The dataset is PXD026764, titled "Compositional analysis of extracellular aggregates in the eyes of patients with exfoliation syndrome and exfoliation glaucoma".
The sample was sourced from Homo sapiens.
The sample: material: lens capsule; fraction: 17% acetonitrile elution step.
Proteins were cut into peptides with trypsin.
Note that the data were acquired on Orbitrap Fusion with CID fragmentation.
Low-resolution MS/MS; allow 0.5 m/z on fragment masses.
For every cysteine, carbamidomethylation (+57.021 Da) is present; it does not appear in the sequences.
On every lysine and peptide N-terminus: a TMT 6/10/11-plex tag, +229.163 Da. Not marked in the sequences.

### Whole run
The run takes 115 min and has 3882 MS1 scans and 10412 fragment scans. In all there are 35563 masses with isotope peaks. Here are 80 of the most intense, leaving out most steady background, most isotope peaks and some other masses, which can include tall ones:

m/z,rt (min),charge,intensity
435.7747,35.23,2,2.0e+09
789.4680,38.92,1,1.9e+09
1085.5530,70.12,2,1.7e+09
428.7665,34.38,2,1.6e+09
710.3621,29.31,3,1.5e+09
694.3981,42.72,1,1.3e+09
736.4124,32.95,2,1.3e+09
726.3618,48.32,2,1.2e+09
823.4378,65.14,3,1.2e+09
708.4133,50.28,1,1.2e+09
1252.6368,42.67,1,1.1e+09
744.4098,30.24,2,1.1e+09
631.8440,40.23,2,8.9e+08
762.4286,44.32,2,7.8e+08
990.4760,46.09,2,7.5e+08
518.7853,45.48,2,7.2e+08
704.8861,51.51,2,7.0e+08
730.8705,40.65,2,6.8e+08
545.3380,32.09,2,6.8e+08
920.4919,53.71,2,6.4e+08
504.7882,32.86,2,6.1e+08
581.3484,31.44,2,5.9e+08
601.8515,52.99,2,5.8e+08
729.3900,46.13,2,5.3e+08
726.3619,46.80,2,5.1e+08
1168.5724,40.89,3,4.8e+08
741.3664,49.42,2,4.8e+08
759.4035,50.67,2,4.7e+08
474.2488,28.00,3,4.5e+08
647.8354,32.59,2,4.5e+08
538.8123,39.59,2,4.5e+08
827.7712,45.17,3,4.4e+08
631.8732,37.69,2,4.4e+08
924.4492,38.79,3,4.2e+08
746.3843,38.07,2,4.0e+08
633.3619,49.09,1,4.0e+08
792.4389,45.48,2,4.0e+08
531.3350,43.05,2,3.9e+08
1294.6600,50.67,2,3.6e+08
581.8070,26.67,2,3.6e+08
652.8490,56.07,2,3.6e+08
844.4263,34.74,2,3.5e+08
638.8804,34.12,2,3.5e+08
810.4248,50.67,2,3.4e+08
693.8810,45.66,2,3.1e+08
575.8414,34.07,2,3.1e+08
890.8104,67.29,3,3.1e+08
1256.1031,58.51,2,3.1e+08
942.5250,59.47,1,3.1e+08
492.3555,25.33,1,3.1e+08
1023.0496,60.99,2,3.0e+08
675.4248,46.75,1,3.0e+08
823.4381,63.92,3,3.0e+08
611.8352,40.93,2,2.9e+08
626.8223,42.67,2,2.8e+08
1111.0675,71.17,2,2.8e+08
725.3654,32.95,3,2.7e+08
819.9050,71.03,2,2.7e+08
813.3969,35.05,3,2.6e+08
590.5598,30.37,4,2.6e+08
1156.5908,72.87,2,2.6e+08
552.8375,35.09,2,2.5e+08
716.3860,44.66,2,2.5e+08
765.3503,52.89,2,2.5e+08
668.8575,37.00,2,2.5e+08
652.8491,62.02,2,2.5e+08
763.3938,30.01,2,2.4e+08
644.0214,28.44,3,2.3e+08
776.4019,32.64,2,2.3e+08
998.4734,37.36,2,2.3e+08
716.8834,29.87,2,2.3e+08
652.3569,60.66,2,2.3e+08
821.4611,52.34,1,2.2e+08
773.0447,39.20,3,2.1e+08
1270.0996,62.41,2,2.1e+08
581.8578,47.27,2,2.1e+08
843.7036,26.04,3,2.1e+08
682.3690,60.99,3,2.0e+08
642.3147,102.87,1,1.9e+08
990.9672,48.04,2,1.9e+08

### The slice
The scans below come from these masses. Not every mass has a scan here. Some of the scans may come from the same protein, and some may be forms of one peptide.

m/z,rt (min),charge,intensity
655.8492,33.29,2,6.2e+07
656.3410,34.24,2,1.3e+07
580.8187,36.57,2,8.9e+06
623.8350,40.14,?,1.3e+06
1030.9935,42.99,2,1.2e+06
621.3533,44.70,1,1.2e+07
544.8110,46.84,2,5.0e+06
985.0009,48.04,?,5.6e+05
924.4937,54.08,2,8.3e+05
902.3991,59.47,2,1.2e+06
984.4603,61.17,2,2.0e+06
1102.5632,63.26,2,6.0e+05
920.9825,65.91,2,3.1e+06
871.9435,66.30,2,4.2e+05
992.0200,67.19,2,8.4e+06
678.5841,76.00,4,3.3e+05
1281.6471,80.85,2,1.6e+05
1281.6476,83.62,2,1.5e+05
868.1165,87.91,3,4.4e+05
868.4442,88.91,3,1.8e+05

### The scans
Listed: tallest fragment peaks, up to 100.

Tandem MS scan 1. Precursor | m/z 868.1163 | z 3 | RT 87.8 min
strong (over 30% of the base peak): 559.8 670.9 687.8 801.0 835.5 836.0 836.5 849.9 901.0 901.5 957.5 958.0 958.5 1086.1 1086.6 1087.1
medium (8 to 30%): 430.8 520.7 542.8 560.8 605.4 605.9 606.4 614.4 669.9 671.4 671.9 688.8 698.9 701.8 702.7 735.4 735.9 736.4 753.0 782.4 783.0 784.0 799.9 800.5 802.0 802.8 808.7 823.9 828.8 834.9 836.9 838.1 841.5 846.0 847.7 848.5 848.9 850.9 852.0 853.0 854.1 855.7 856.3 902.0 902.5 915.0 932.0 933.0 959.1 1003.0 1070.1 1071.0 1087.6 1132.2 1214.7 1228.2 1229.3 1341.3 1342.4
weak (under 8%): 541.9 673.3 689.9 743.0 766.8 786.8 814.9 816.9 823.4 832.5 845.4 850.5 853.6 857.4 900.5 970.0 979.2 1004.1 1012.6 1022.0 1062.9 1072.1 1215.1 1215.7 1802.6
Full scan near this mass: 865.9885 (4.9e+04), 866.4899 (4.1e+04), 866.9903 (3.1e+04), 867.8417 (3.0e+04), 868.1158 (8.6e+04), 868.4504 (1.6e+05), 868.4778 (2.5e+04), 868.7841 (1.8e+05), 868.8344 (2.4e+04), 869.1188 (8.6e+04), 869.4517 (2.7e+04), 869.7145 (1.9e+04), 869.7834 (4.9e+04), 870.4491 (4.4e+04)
Ion assignments:
| m/z | ion |
|---|---|
| 605.9 | b10-H2O++ |
| 671.4 | b11++ or y5-NH3 |
| 687.8 | y11++ |
| 735.9 | b12++ |
| 800.5 | b13++ |
| 836.0 | b14++ |
| 901.5 | b15++ |
| 958.0 | b16++ |
| 1022.0 | b17++ |
| 1086.6 | b18++ |
| 1214.7 | b20++ |
Putative peptide: AQQLLAN[Deamidated]STALEEAMLQEQQR, probability 0.60; else AQQ[Deamidated]LLANSTALEEAMLQEQQR, probability 0.15; else AQ[Deamidated]QLLANSTALEEAMLQEQQR, probability 0.10
These differ only in where the modification sits.

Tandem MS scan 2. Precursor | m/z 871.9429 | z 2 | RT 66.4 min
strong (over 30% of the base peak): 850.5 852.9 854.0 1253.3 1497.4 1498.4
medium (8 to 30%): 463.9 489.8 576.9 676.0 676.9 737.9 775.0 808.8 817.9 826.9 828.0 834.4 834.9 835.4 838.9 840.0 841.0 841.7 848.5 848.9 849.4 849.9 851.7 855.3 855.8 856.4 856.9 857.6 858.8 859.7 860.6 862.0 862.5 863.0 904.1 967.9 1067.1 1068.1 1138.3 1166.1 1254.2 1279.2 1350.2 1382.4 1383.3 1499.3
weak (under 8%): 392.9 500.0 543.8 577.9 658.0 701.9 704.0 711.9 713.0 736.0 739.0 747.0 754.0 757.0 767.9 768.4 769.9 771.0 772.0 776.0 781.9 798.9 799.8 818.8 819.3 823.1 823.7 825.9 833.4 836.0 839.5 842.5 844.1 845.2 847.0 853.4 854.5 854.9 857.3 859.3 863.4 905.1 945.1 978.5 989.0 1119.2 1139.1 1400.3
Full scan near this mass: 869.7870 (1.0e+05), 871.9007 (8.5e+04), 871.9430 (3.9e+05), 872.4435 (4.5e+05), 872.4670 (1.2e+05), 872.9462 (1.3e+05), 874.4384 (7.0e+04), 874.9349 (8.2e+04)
Ion assignments:
| m/z | ion |
|---|---|
| 392.9 | b1 |
| 463.9 | b2 |
| 489.8 | y4 |
| 576.9 | b3 |
| 577.9 | b3 M+1 |
| 676.0 | b4 or y6 |
| 747.0 | a5 |
| 757.0 | b5-H2O |
| 775.0 | b5 |
| 776.0 | b5 M+1 |
| 838.9 | y7 |
| 862.5 | precursor-H2O++ |
| 904.1 | b6 |
| 905.1 | b6 M+1 |
| 967.9 | y8 |
| 1067.1 | y9 |
| 1068.1 | y9 M+1 |
| 1138.3 | b8 |
| 1139.1 | b8 M+1 |
| 1166.1 | y10 |
| 1253.3 | b9 |
| 1254.2 | b9 M+1 |
| 1279.2 | y11 |
| 1350.2 | y12 |
| 1382.4 | b10 |
| 1497.4 | b11 |
| 1498.4 | b11 M+1 |
Putative peptide: YALVVEYAN[Deamidated]EDAR, probability 0.98

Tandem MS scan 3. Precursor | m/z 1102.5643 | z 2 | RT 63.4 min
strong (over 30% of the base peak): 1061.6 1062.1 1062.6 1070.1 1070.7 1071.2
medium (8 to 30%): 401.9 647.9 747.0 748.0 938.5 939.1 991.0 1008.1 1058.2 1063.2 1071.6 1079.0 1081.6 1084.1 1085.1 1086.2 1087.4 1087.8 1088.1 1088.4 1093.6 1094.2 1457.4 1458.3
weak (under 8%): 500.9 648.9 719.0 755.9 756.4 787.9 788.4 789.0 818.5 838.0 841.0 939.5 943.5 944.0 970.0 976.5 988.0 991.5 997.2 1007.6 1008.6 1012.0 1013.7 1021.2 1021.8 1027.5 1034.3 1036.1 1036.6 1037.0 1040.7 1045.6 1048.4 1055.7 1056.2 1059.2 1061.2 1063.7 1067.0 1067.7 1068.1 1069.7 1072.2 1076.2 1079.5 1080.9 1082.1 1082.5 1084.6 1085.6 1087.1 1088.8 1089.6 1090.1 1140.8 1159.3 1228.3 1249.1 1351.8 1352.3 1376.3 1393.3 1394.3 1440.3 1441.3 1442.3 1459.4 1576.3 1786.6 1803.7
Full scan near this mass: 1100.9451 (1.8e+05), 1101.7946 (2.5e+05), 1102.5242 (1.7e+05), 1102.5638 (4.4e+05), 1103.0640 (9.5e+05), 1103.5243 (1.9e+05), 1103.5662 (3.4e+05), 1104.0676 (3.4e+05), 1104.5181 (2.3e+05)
Ion assignments:
| m/z | ion |
|---|---|
| 401.9 | b2 |
| 500.9 | b3 |
| 647.9 | b4 |
| 648.9 | b4 M+1 |
| 719.0 | a5 |
| 747.0 | b5 |
| 748.0 | b5 M+1 |
| 841.0 | y8 |
| 991.0 | b7 |
| 997.2 | y9 |
| 1084.1 | y10 |
| 1094.2 | precursor-NH3++ |
| 1440.3 | y13-NH3 |
| 1457.4 | y13 |
| 1458.3 | y13 M+1 |
Putative peptide: GDVFVPM[Oxidation]ESRPDVVLQGN, probability 0.75; else GDVFVP[Oxidation]MESRPDVVLQGN, probability 0.15; else none of these, probability 0.10
These differ only in where the modification sits.

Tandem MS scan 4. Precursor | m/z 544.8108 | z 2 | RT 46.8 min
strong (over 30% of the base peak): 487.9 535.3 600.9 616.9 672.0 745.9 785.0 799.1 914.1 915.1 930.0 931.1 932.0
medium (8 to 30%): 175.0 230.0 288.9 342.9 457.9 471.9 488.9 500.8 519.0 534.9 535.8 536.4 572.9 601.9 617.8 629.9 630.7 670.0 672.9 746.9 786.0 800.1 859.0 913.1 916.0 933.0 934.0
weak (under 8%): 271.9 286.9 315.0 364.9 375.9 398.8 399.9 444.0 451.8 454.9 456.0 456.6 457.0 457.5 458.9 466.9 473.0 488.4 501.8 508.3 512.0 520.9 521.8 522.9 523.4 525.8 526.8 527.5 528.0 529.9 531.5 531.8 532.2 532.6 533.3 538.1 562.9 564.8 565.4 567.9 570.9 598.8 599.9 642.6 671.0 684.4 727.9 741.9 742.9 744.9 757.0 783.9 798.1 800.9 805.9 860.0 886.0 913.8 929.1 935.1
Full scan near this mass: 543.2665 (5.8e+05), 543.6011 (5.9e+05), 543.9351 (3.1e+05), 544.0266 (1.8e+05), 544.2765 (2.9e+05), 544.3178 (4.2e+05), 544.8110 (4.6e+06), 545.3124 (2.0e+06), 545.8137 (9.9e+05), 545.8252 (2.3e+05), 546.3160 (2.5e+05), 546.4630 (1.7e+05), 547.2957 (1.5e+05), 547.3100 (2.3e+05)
Ion assignments:
| m/z | ion |
|---|---|
| 315.0 | a1 |
| 342.9 | b1 |
| 399.9 | y3-NH3 |
| 444.0 | a2 |
| 471.9 | b2 |
| 473.0 | b2 M+1 |
| 487.9 | y4 |
| 535.3 | precursor-H2O++ |
| 572.9 | a3 |
| 599.9 | y5-NH3 |
| 600.9 | b3 |
| 601.9 | b3 M+1 |
| 616.9 | y5 |
| 617.8 | y5 M+1 |
| 672.0 | b4 |
| 672.9 | b4 M+1 |
| 727.9 | y6-H2O |
| 745.9 | y6 |
| 746.9 | y6 M+1 |
| 785.0 | b5 |
| 786.0 | b5 M+1 |
| 914.1 | b6 |
| 915.1 | b6 M+1 |
Putative peptide: LEEALQ[Deamidated]R, probability 0.95

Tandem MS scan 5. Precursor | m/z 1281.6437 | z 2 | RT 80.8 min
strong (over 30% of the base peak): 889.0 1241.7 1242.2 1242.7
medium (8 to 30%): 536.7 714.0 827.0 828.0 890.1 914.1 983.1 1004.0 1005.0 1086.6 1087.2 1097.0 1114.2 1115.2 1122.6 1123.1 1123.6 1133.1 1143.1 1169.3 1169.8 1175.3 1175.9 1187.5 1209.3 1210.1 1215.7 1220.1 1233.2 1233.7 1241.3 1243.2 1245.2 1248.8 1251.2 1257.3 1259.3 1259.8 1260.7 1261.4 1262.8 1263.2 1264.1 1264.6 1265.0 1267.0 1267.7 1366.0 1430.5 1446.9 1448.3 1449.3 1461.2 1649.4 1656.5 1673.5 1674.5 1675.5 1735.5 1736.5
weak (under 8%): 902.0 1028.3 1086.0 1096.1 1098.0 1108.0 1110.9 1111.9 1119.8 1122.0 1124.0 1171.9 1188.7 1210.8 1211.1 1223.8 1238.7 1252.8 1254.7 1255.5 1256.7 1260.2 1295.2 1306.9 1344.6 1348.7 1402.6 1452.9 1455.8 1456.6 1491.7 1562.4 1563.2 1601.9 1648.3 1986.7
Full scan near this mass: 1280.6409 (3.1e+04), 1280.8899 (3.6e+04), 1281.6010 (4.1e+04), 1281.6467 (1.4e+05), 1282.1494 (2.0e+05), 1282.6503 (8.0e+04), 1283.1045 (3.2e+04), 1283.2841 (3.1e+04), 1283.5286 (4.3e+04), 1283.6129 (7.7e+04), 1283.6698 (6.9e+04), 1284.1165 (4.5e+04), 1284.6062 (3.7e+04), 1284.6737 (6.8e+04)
Ion assignments: none made
Putative peptide: unassigned

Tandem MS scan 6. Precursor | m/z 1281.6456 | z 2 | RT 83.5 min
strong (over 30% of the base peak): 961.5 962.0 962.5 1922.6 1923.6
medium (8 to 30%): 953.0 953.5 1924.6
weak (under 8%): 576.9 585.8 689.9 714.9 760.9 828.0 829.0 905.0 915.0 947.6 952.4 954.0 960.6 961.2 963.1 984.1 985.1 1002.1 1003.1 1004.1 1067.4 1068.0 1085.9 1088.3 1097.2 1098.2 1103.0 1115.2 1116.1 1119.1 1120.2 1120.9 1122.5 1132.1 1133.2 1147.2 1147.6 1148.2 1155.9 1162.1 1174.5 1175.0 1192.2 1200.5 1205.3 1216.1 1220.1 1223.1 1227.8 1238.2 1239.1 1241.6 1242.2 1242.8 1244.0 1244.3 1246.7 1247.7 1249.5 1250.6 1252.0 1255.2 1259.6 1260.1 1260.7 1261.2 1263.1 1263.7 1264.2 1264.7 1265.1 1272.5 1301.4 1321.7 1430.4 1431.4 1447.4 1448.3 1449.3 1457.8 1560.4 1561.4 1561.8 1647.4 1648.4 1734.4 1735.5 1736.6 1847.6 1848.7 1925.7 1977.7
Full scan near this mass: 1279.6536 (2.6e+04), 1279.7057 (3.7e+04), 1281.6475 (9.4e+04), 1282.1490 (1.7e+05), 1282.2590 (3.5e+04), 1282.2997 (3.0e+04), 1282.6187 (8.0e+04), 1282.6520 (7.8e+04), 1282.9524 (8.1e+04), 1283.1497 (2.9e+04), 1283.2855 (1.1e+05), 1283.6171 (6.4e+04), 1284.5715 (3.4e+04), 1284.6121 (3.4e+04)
Ion assignments: none made
Putative peptide: unidentified

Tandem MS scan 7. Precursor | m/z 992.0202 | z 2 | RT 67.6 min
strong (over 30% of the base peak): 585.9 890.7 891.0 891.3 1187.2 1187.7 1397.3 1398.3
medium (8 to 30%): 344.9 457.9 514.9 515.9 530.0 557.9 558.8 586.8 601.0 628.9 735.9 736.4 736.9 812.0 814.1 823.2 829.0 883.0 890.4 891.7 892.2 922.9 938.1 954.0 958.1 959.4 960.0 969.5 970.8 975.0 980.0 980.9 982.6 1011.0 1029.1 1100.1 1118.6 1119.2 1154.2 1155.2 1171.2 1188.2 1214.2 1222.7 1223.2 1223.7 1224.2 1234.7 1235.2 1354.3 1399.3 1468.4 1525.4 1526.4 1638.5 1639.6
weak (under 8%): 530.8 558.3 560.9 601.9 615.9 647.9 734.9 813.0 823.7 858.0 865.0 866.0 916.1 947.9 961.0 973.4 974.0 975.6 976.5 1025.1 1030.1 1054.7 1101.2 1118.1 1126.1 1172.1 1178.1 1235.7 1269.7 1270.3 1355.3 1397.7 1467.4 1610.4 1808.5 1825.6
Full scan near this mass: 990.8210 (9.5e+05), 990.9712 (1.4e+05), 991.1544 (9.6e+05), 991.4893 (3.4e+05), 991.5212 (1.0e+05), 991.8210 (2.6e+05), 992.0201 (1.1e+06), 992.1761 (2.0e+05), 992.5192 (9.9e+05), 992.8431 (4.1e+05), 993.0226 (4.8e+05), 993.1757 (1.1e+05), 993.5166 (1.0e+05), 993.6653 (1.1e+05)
Ion assignments:
| m/z | ion |
|---|---|
| 344.9 | b1 |
| 457.9 | b2 |
| 514.9 | b3 |
| 515.9 | y5 |
| 557.9 | a4 |
| 585.9 | b4 |
| 586.8 | b4 M+1 |
| 628.9 | y6 |
| 812.0 | b6 |
| 813.0 | b6 M+1 |
| 829.0 | y8 |
| 865.0 | b7-H2O |
| 866.0 | b7-NH3 |
| 883.0 | b7 |
| 954.0 | b8 |
| 958.1 | y9 |
| 982.6 | precursor-H2O++ |
| 1025.1 | b9 |
| 1029.1 | y10 |
| 1030.1 | y10 M+1 |
| 1100.1 | y11 |
| 1101.2 | y11 M+1 |
| 1126.1 | a10 |
| 1154.2 | b10 |
| 1155.2 | b10 M+1 |
| 1171.2 | y12 |
| 1172.1 | y12 M+1 |
| 1354.3 | b12 |
| 1355.3 | b12 M+1 |
| 1397.3 | y14 |
| 1467.4 | b13 |
| 1468.4 | y15 |
| 1525.4 | y16 |
| 1526.4 | y16 M+1 |
| 1638.5 | y17 |
| 1639.6 | y17 M+1 |
| 1808.5 | b17 |
Putative peptide: DLGAPQ[Deamidated]AAAEAELAAAQR, probability 0.95

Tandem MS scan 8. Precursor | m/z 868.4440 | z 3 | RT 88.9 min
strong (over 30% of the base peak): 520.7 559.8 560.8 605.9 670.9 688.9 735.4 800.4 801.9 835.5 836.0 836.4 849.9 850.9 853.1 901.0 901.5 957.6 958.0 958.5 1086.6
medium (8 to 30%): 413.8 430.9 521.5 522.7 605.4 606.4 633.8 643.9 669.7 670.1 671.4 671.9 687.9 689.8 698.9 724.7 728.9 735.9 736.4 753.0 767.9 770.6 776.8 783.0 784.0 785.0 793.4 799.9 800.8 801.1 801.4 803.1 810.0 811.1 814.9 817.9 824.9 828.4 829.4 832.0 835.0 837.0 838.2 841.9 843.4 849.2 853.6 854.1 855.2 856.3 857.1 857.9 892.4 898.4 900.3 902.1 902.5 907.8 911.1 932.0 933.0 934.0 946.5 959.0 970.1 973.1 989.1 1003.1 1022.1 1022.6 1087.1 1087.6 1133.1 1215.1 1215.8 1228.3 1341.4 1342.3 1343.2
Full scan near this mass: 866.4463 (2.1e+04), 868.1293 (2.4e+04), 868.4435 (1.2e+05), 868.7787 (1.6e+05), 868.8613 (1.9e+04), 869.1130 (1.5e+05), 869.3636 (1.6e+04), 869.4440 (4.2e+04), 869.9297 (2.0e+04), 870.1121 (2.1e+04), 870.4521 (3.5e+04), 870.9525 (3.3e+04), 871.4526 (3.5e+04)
Ion assignments:
| m/z | ion |
|---|---|
| 430.9 | y3 |
| 559.8 | y4 |
| 670.1 | b4 |
| 670.9 | b11++ |
| 687.9 | y11++ |
| 688.9 | y5 |
| 689.8 | y5 M+1 |
| 735.4 | b12++ |
| 783.0 | b5 |
| 800.4 | b13++ |
| 817.9 | y14++ |
| 835.5 | b14++ |
| 901.0 | b15++ |
| 933.0 | y7 |
| 934.0 | y7 M+1 |
| 958.0 | b16++ |
| 1086.6 | b18++ |
| 1133.1 | y9 |
| 1228.3 | b10 |
| 1341.4 | b11 |
| 1342.3 | b11 M+1 |
Putative peptide: AQQLLAN[Deamidated]STALEEAMLQ[Deamidated]EQQR, probability 0.25; else AQQLLAN[Deamidated]STALEEAMLQEQQ[Deamidated]R, probability 0.15; else AQQLLAN[Deamidated]STALEEAMLQEQ[Deamidated]QR, probability 0.10; else AQQ[Deamidated]LLAN[Deamidated]STALEEAMLQEQQR, probability 0.10; else none of these, probability 0.40
These differ only in where the modification sits.

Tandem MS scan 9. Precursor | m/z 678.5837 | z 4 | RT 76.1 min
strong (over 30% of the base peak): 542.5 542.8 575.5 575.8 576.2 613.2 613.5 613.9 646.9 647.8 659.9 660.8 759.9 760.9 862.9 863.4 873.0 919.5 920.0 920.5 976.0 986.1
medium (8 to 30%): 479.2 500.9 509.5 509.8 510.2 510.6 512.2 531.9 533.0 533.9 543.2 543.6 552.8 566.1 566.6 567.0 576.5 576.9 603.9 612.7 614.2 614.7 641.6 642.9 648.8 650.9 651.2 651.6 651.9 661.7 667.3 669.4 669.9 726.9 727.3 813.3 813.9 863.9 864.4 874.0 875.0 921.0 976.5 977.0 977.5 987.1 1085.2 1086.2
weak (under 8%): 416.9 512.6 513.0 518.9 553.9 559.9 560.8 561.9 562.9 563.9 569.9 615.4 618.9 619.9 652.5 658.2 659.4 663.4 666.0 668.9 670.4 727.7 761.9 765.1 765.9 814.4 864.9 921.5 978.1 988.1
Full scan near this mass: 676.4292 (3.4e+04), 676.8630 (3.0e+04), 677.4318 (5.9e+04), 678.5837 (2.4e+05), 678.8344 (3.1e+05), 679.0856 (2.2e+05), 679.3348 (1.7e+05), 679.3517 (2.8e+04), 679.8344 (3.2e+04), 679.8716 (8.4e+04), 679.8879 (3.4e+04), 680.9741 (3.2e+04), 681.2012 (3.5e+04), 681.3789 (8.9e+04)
Ion assignments:
| m/z | ion |
|---|---|
| 416.9 | y3 |
| 531.9 | y4 |
| 542.8 | b11+++ or y9++ |
| 567.0 | b3 |
| 575.8 | b12+++ |
| 613.5 | b13+++ |
| 646.9 | y5 |
| 647.8 | y5 M+1 |
| 726.9 | b4 |
| 759.9 | y6 |
| 760.9 | y6 M+1 |
| 862.9 | b12++ |
| 873.0 | y7 |
| 874.0 | y7 M+1 |
| 920.0 | b13++ |
| 976.0 | b14++ |
| 986.1 | y8 |
| 987.1 | y8 M+1 |
| 1085.2 | y9 |
| 1086.2 | y9 M+1 |
Putative peptide: SIHCEVCDHCVVLLLDDLER, probability 0.99

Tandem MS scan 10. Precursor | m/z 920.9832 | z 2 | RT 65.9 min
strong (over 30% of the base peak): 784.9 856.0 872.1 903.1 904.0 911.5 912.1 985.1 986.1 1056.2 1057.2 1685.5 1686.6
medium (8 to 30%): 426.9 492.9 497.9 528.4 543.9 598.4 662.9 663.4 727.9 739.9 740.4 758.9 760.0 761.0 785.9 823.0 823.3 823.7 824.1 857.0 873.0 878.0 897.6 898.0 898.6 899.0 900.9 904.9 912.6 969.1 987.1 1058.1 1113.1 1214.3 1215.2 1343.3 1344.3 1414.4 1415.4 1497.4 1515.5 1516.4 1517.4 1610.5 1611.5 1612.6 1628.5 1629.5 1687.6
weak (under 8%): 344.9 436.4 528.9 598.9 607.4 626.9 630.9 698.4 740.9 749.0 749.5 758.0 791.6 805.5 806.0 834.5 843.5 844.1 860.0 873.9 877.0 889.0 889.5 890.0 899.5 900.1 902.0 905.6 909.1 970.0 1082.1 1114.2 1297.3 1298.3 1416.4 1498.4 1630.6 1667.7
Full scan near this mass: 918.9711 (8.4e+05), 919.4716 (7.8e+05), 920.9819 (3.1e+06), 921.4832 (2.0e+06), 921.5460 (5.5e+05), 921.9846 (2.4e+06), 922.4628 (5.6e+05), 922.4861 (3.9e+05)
Ion assignments:
| m/z | ion |
|---|---|
| 344.9 | b1 |
| 426.9 | y4 |
| 497.9 | y5 |
| 543.9 | b3 |
| 626.9 | y6 |
| 630.9 | b4 |
| 727.9 | y7 |
| 758.9 | b5 |
| 760.0 | b5 M+1 |
| 784.9 | y8 |
| 785.9 | y8 M+1 |
| 844.1 | a6 |
| 856.0 | y9 |
| 857.0 | y9 M+1 |
| 872.1 | b6 |
| 873.0 | b6 M+1 |
| 911.5 | precursor-H2O++ |
| 969.1 | y10 |
| 970.0 | y10 M+1 |
| 985.1 | b7 |
| 986.1 | b7 M+1 |
| 1056.2 | b8 |
| 1057.2 | b8 M+1 |
| 1082.1 | y11 |
| 1113.1 | b9 |
| 1114.2 | b9 M+1 |
| 1214.3 | b10 |
| 1215.2 | b10 M+1 |
| 1297.3 | y13 |
| 1298.3 | y13 M+1 |
| 1343.3 | b11 |
| 1344.3 | b11 M+1 |
| 1414.4 | b12 |
| 1415.4 | b12 M+1 |
| 1497.4 | b13-H2O |
| 1515.5 | b13 |
| 1516.4 | b13 M+1 |
| 1610.5 | b14-H2O |
| 1611.5 | b14-NH3 |
| 1612.6 | b14-NH3 M+1 |
| 1628.5 | b14 |
| 1629.5 | b14 M+1 |
| 1685.5 | b15 |
| 1686.6 | b15 M+1 |
Putative peptide: DQASQLLAGTEATLGH, probability 0.99

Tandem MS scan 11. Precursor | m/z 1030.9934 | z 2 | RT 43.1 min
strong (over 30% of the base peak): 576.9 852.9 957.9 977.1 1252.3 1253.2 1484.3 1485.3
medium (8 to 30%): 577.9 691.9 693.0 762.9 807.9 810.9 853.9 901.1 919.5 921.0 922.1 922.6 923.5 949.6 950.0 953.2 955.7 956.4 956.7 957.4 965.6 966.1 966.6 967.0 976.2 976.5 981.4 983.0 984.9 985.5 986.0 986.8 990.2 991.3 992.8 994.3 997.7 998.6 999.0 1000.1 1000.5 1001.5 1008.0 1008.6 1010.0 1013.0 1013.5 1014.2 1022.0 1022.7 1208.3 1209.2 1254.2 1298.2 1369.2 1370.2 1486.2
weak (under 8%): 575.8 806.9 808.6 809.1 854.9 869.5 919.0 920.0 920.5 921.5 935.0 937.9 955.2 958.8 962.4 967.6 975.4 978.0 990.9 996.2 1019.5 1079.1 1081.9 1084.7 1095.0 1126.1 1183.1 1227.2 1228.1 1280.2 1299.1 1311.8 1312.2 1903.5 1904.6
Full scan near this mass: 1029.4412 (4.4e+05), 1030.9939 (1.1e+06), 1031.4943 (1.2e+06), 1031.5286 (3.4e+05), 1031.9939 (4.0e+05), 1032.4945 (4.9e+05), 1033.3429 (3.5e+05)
Ion assignments:
| m/z | ion |
|---|---|
| 576.9 | y3 |
| 691.9 | y4 |
| 693.0 | y4 M+1 |
| 852.9 | b5 |
| 853.9 | b5 M+1 |
| 935.0 | y7 |
| 966.1 | b6 |
| 1022.0 | precursor-H2O++ |
| 1126.1 | b7 |
| 1208.3 | y9 |
| 1227.2 | b8 |
| 1280.2 | b9-H2O |
| 1298.2 | b9 |
| 1299.1 | b9 M+1 |
| 1369.2 | b10 |
| 1370.2 | b10 M+1 |
| 1484.3 | b11 |
| 1485.3 | b11 M+1 |
Putative peptide: GQYCDICTAAN[Deamidated]SNK, probability 0.95

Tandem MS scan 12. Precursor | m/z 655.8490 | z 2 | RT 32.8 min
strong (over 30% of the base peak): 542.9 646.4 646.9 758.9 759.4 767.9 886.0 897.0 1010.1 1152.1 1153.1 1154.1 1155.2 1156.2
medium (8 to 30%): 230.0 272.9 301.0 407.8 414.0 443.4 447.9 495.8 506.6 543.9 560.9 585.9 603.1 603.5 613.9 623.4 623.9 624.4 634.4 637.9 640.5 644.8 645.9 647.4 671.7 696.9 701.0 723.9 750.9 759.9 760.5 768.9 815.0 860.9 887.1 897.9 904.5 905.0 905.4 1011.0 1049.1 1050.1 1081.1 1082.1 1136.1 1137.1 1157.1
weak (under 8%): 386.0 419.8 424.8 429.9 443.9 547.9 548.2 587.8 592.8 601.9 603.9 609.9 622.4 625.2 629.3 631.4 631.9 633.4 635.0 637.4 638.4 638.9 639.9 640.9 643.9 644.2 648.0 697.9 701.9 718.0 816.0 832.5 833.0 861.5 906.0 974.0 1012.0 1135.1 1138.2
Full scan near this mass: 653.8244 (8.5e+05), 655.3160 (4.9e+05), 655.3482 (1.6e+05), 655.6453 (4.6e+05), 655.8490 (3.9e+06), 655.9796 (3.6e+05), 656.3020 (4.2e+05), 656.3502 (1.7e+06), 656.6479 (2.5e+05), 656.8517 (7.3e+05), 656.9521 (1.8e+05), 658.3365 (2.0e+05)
Ion assignments:
| m/z | ion |
|---|---|
| 272.9 | a1 |
| 301.0 | b1 |
| 386.0 | a2 |
| 407.8 | y3-NH3 |
| 414.0 | b2 |
| 424.8 | y3 |
| 495.8 | y4 |
| 542.9 | b3 |
| 543.9 | b3 M+1 |
| 585.9 | a4 |
| 592.8 | y5-NH3 |
| 609.9 | y5 |
| 613.9 | b4 |
| 646.4 | precursor-H2O++ |
| 696.9 | y6 |
| 697.9 | y6 M+1 |
| 701.0 | b5 |
| 701.9 | b5 M+1 |
| 750.9 | y7-NH3 |
| 767.9 | y7 |
| 768.9 | y7 M+1 |
| 815.0 | b6 |
| 816.0 | b6 M+1 |
| 886.0 | b7 |
| 887.1 | b7 M+1 |
| 897.0 | y8 |
| 897.9 | y8 M+1 |
| 1010.1 | y9 |
| 1011.0 | y9 M+1 |
| 1049.1 | b8 |
| 1050.1 | b8 M+1 |
| 1136.1 | b9 |
| 1137.1 | b9 M+1 |
Putative peptide: AIEASNAYSR, probability 0.99

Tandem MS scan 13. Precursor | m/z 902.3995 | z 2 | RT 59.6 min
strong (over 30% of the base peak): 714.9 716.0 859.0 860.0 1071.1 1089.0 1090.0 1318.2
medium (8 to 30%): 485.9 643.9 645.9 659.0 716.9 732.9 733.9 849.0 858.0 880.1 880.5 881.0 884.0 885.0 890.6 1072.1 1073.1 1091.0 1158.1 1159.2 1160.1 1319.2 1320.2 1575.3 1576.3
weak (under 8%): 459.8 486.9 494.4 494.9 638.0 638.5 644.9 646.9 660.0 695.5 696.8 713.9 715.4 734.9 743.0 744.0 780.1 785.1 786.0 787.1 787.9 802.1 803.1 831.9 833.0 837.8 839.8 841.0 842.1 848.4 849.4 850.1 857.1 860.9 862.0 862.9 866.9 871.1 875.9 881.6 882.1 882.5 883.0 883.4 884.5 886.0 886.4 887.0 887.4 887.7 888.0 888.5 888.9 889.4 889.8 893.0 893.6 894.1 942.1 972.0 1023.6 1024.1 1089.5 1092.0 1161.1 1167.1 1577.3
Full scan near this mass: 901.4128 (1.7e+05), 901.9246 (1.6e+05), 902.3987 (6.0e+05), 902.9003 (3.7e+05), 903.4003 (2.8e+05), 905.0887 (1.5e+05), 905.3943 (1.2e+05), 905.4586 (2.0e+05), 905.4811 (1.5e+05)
Ion assignments:
| m/z | ion |
|---|---|
| 459.8 | b2 |
| 485.9 | y4 |
| 486.9 | y4 M+1 |
| 643.9 | b4 |
| 644.9 | b4 M+1 |
| 645.9 | y5 |
| 646.9 | y5 M+1 |
| 714.9 | b5 |
| 732.9 | y6 |
| 733.9 | y6 M+1 |
| 831.9 | y7 |
| 972.0 | b7 |
| 1071.1 | b8 |
| 1072.1 | b8 M+1 |
| 1089.0 | y9 |
| 1158.1 | b9 |
| 1159.2 | b9 M+1 |
| 1160.1 | y10 |
| 1161.1 | y10 M+1 |
| 1318.2 | b10 |
| 1319.2 | b10 M+1 |
| 1575.3 | b12 |
| 1576.3 | b12 M+1 |
Putative peptide: DDPSAPCVSCPCPL, probability 0.25; else none of these, probability 0.75

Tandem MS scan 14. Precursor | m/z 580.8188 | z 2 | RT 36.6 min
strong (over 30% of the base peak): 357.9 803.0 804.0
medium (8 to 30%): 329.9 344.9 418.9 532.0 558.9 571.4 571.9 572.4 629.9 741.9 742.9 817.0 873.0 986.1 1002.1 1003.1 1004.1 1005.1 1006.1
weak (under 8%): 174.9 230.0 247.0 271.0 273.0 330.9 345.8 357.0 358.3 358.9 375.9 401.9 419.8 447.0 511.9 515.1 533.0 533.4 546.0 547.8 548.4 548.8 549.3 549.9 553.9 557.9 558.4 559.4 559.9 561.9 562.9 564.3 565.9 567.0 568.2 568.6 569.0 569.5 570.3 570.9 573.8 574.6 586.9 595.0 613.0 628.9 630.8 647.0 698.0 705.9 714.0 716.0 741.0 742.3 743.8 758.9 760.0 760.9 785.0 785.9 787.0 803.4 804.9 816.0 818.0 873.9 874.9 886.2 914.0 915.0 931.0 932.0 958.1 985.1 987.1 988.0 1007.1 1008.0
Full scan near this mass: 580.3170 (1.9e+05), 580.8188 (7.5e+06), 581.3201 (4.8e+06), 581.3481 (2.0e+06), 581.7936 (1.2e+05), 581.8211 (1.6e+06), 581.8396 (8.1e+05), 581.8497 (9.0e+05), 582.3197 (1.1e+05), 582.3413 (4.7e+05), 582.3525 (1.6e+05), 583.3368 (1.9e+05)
Ion assignments:
| m/z | ion |
|---|---|
| 329.9 | a1 |
| 357.9 | b1 |
| 418.9 | y3 |
| 419.8 | y3 M+1 |
| 511.9 | b3 |
| 547.8 | y4 |
| 571.4 | precursor-H2O++ |
| 572.4 | precursor-NH3++ |
| 613.0 | b4 |
| 705.9 | y6 |
| 741.9 | b5 |
| 803.0 | y7 |
| 873.0 | b6 |
| 873.9 | b6 M+1 |
| 986.1 | b7 |
| 987.1 | b7 M+1 |
Putative peptide: QPGTEMLR, probability 0.90

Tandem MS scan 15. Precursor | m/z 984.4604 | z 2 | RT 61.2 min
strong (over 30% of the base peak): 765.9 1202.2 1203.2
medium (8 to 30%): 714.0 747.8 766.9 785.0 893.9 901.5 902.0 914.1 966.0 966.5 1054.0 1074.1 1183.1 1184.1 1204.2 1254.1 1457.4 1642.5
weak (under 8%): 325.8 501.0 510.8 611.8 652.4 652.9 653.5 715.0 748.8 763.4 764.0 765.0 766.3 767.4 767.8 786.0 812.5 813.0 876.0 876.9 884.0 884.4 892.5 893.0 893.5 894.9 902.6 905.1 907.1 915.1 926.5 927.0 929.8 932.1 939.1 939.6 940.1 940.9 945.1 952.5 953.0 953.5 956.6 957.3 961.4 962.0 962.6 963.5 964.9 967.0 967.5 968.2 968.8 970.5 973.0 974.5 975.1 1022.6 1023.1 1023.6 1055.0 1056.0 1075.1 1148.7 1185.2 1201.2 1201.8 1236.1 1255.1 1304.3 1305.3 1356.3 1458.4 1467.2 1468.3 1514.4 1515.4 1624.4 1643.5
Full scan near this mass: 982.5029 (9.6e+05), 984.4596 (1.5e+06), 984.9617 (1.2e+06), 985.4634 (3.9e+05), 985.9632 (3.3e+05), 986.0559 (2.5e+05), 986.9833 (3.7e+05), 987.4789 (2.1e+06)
Ion assignments:
| m/z | ion |
|---|---|
| 325.8 | y2 |
| 501.0 | b3 |
| 510.8 | y4 |
| 611.8 | y5 |
| 714.0 | b6 |
| 715.0 | b6 M+1 |
| 765.9 | y7 |
| 785.0 | b7 |
| 786.0 | b7 M+1 |
| 876.0 | y8-H2O |
| 876.9 | y8-NH3 |
| 893.9 | y8 |
| 894.9 | y8 M+1 |
| 914.1 | b8 |
| 915.1 | b8 M+1 |
| 975.1 | precursor-H2O++ |
| 1054.0 | y9 |
| 1055.0 | y9 M+1 |
| 1074.1 | b9 |
| 1075.1 | b9 M+1 |
| 1183.1 | y10 |
| 1184.1 | y10 M+1 |
| 1202.2 | b10 |
| 1203.2 | b10 M+1 |
| 1236.1 | y11-H2O |
| 1254.1 | y11 |
| 1255.1 | y11 M+1 |
| 1356.3 | b12 |
| 1457.4 | b13 |
| 1458.4 | b13 M+1 |
| 1467.2 | y14 |
| 1468.3 | y14 M+1 |
| 1514.4 | b14 |
| 1515.4 | b14 M+1 |
| 1624.4 | b15-H2O |
| 1642.5 | b15 |
| 1643.5 | b15 M+1 |
Putative peptide: GTLGGVAECQPGTGQCF, probability 0.99

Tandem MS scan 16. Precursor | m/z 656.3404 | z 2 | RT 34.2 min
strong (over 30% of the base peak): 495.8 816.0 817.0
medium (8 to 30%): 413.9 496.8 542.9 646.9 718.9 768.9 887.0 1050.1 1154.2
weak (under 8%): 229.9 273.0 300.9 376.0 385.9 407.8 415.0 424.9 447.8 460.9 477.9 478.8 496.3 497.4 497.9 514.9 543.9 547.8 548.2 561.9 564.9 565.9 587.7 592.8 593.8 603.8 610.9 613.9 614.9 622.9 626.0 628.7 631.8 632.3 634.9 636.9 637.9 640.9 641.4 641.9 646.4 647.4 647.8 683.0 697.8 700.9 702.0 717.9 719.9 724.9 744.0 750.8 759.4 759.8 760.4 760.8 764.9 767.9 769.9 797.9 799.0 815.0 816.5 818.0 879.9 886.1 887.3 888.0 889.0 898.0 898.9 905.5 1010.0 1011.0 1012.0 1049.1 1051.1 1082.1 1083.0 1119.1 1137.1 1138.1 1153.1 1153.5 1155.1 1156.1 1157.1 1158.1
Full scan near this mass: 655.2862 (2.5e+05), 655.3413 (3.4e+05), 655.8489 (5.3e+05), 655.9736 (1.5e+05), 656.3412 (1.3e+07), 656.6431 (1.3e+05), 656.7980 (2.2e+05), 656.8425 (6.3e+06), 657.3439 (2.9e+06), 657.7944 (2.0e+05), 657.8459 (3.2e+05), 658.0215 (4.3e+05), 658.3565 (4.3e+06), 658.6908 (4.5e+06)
Relative to scan 12, this peptide measures about 0.98 Da heavier. The peaks in common include scan 12's b1, b2, b3, b4, b5, y3 and y4.
Ion assignments:
| m/z | ion |
|---|---|
| 300.9 | b1 |
| 413.9 | b2 |
| 415.0 | b2 M+1 |
| 424.9 | y3 |
| 477.9 | y4-H2O |
| 495.8 | y4 |
| 542.9 | b3 |
| 543.9 | b3 M+1 |
| 592.8 | y5-H2O |
| 610.9 | y5 |
| 613.9 | b4 |
| 614.9 | b4 M+1 |
| 646.9 | precursor-H2O++ |
| 697.8 | y6 |
| 700.9 | b5 |
| 702.0 | b5 M+1 |
| 768.9 | y7 |
| 769.9 | y7 M+1 |
| 816.0 | b6 |
| 887.0 | b7 |
| 898.0 | y8 |
| 898.9 | y8 M+1 |
| 1011.0 | y9 |
| 1012.0 | y9 M+1 |
| 1050.1 | b8 |
| 1051.1 | b8 M+1 |
| 1137.1 | b9 |
| 1138.1 | b9 M+1 |
Putative peptide: AIEASN[Deamidated]AYSR, probability 0.98

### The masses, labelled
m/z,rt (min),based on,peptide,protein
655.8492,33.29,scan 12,AIEASNAYSR,LAMA5
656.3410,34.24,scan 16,AIEASN[Deamidated]AYSR,LAMA5
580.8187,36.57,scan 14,QPGTEMLR,LAMA5
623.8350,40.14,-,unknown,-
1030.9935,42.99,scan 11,GQYCDICTAAN[Deamidated]SNK,LAMA5
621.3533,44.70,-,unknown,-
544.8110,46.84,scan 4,LEEALQ[Deamidated]R,LAMA5 (or a close relative)
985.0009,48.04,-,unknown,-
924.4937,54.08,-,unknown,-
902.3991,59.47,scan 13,DDPSAPCVSCPCPL (only a guess),"LAMA5, if the peptide is right"
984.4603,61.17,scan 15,GTLGGVAECQPGTGQCF,LAMA5
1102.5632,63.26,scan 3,GDVFVPM[Oxidation]ESRPDVVLQGN (site uncertain),LAMA5
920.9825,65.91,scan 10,DQASQLLAGTEATLGH,LAMA5
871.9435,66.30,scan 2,YALVVEYAN[Deamidated]EDAR,LAMA5
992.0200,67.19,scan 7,DLGAPQ[Deamidated]AAAEAELAAAQR,LAMA5
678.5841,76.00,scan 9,SIHCEVCDHCVVLLLDDLER,LAMA5
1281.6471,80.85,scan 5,unknown,-
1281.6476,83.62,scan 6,unknown,-
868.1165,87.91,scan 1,AQQLLAN[Deamidated]STALEEAMLQEQQR (site uncertain),LAMA5
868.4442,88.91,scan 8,AQQLLAN[Deamidated]STALEEAMLQ[Deamidated]EQQR (only a guess),"LAMA5, if the peptide is right"

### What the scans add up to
- Scans 1, 2, 3, 4, 7, 9, 10, 11, 12, 14, 15 and 16: 11 peptides of Laminin subunit alpha-5 (LAMA5, O15230). These scans cover residues 100-113, 782-798, 1109-1121, 1668-1675, 1723-1740, 2161-2180, 2259-2274, 2330-2347, 2409-2415, 2518-2527 and 2562-2582 of its 3695 residues. 1 of the peptides could also come from a close relative. Scans 8 and 13 may belong here too.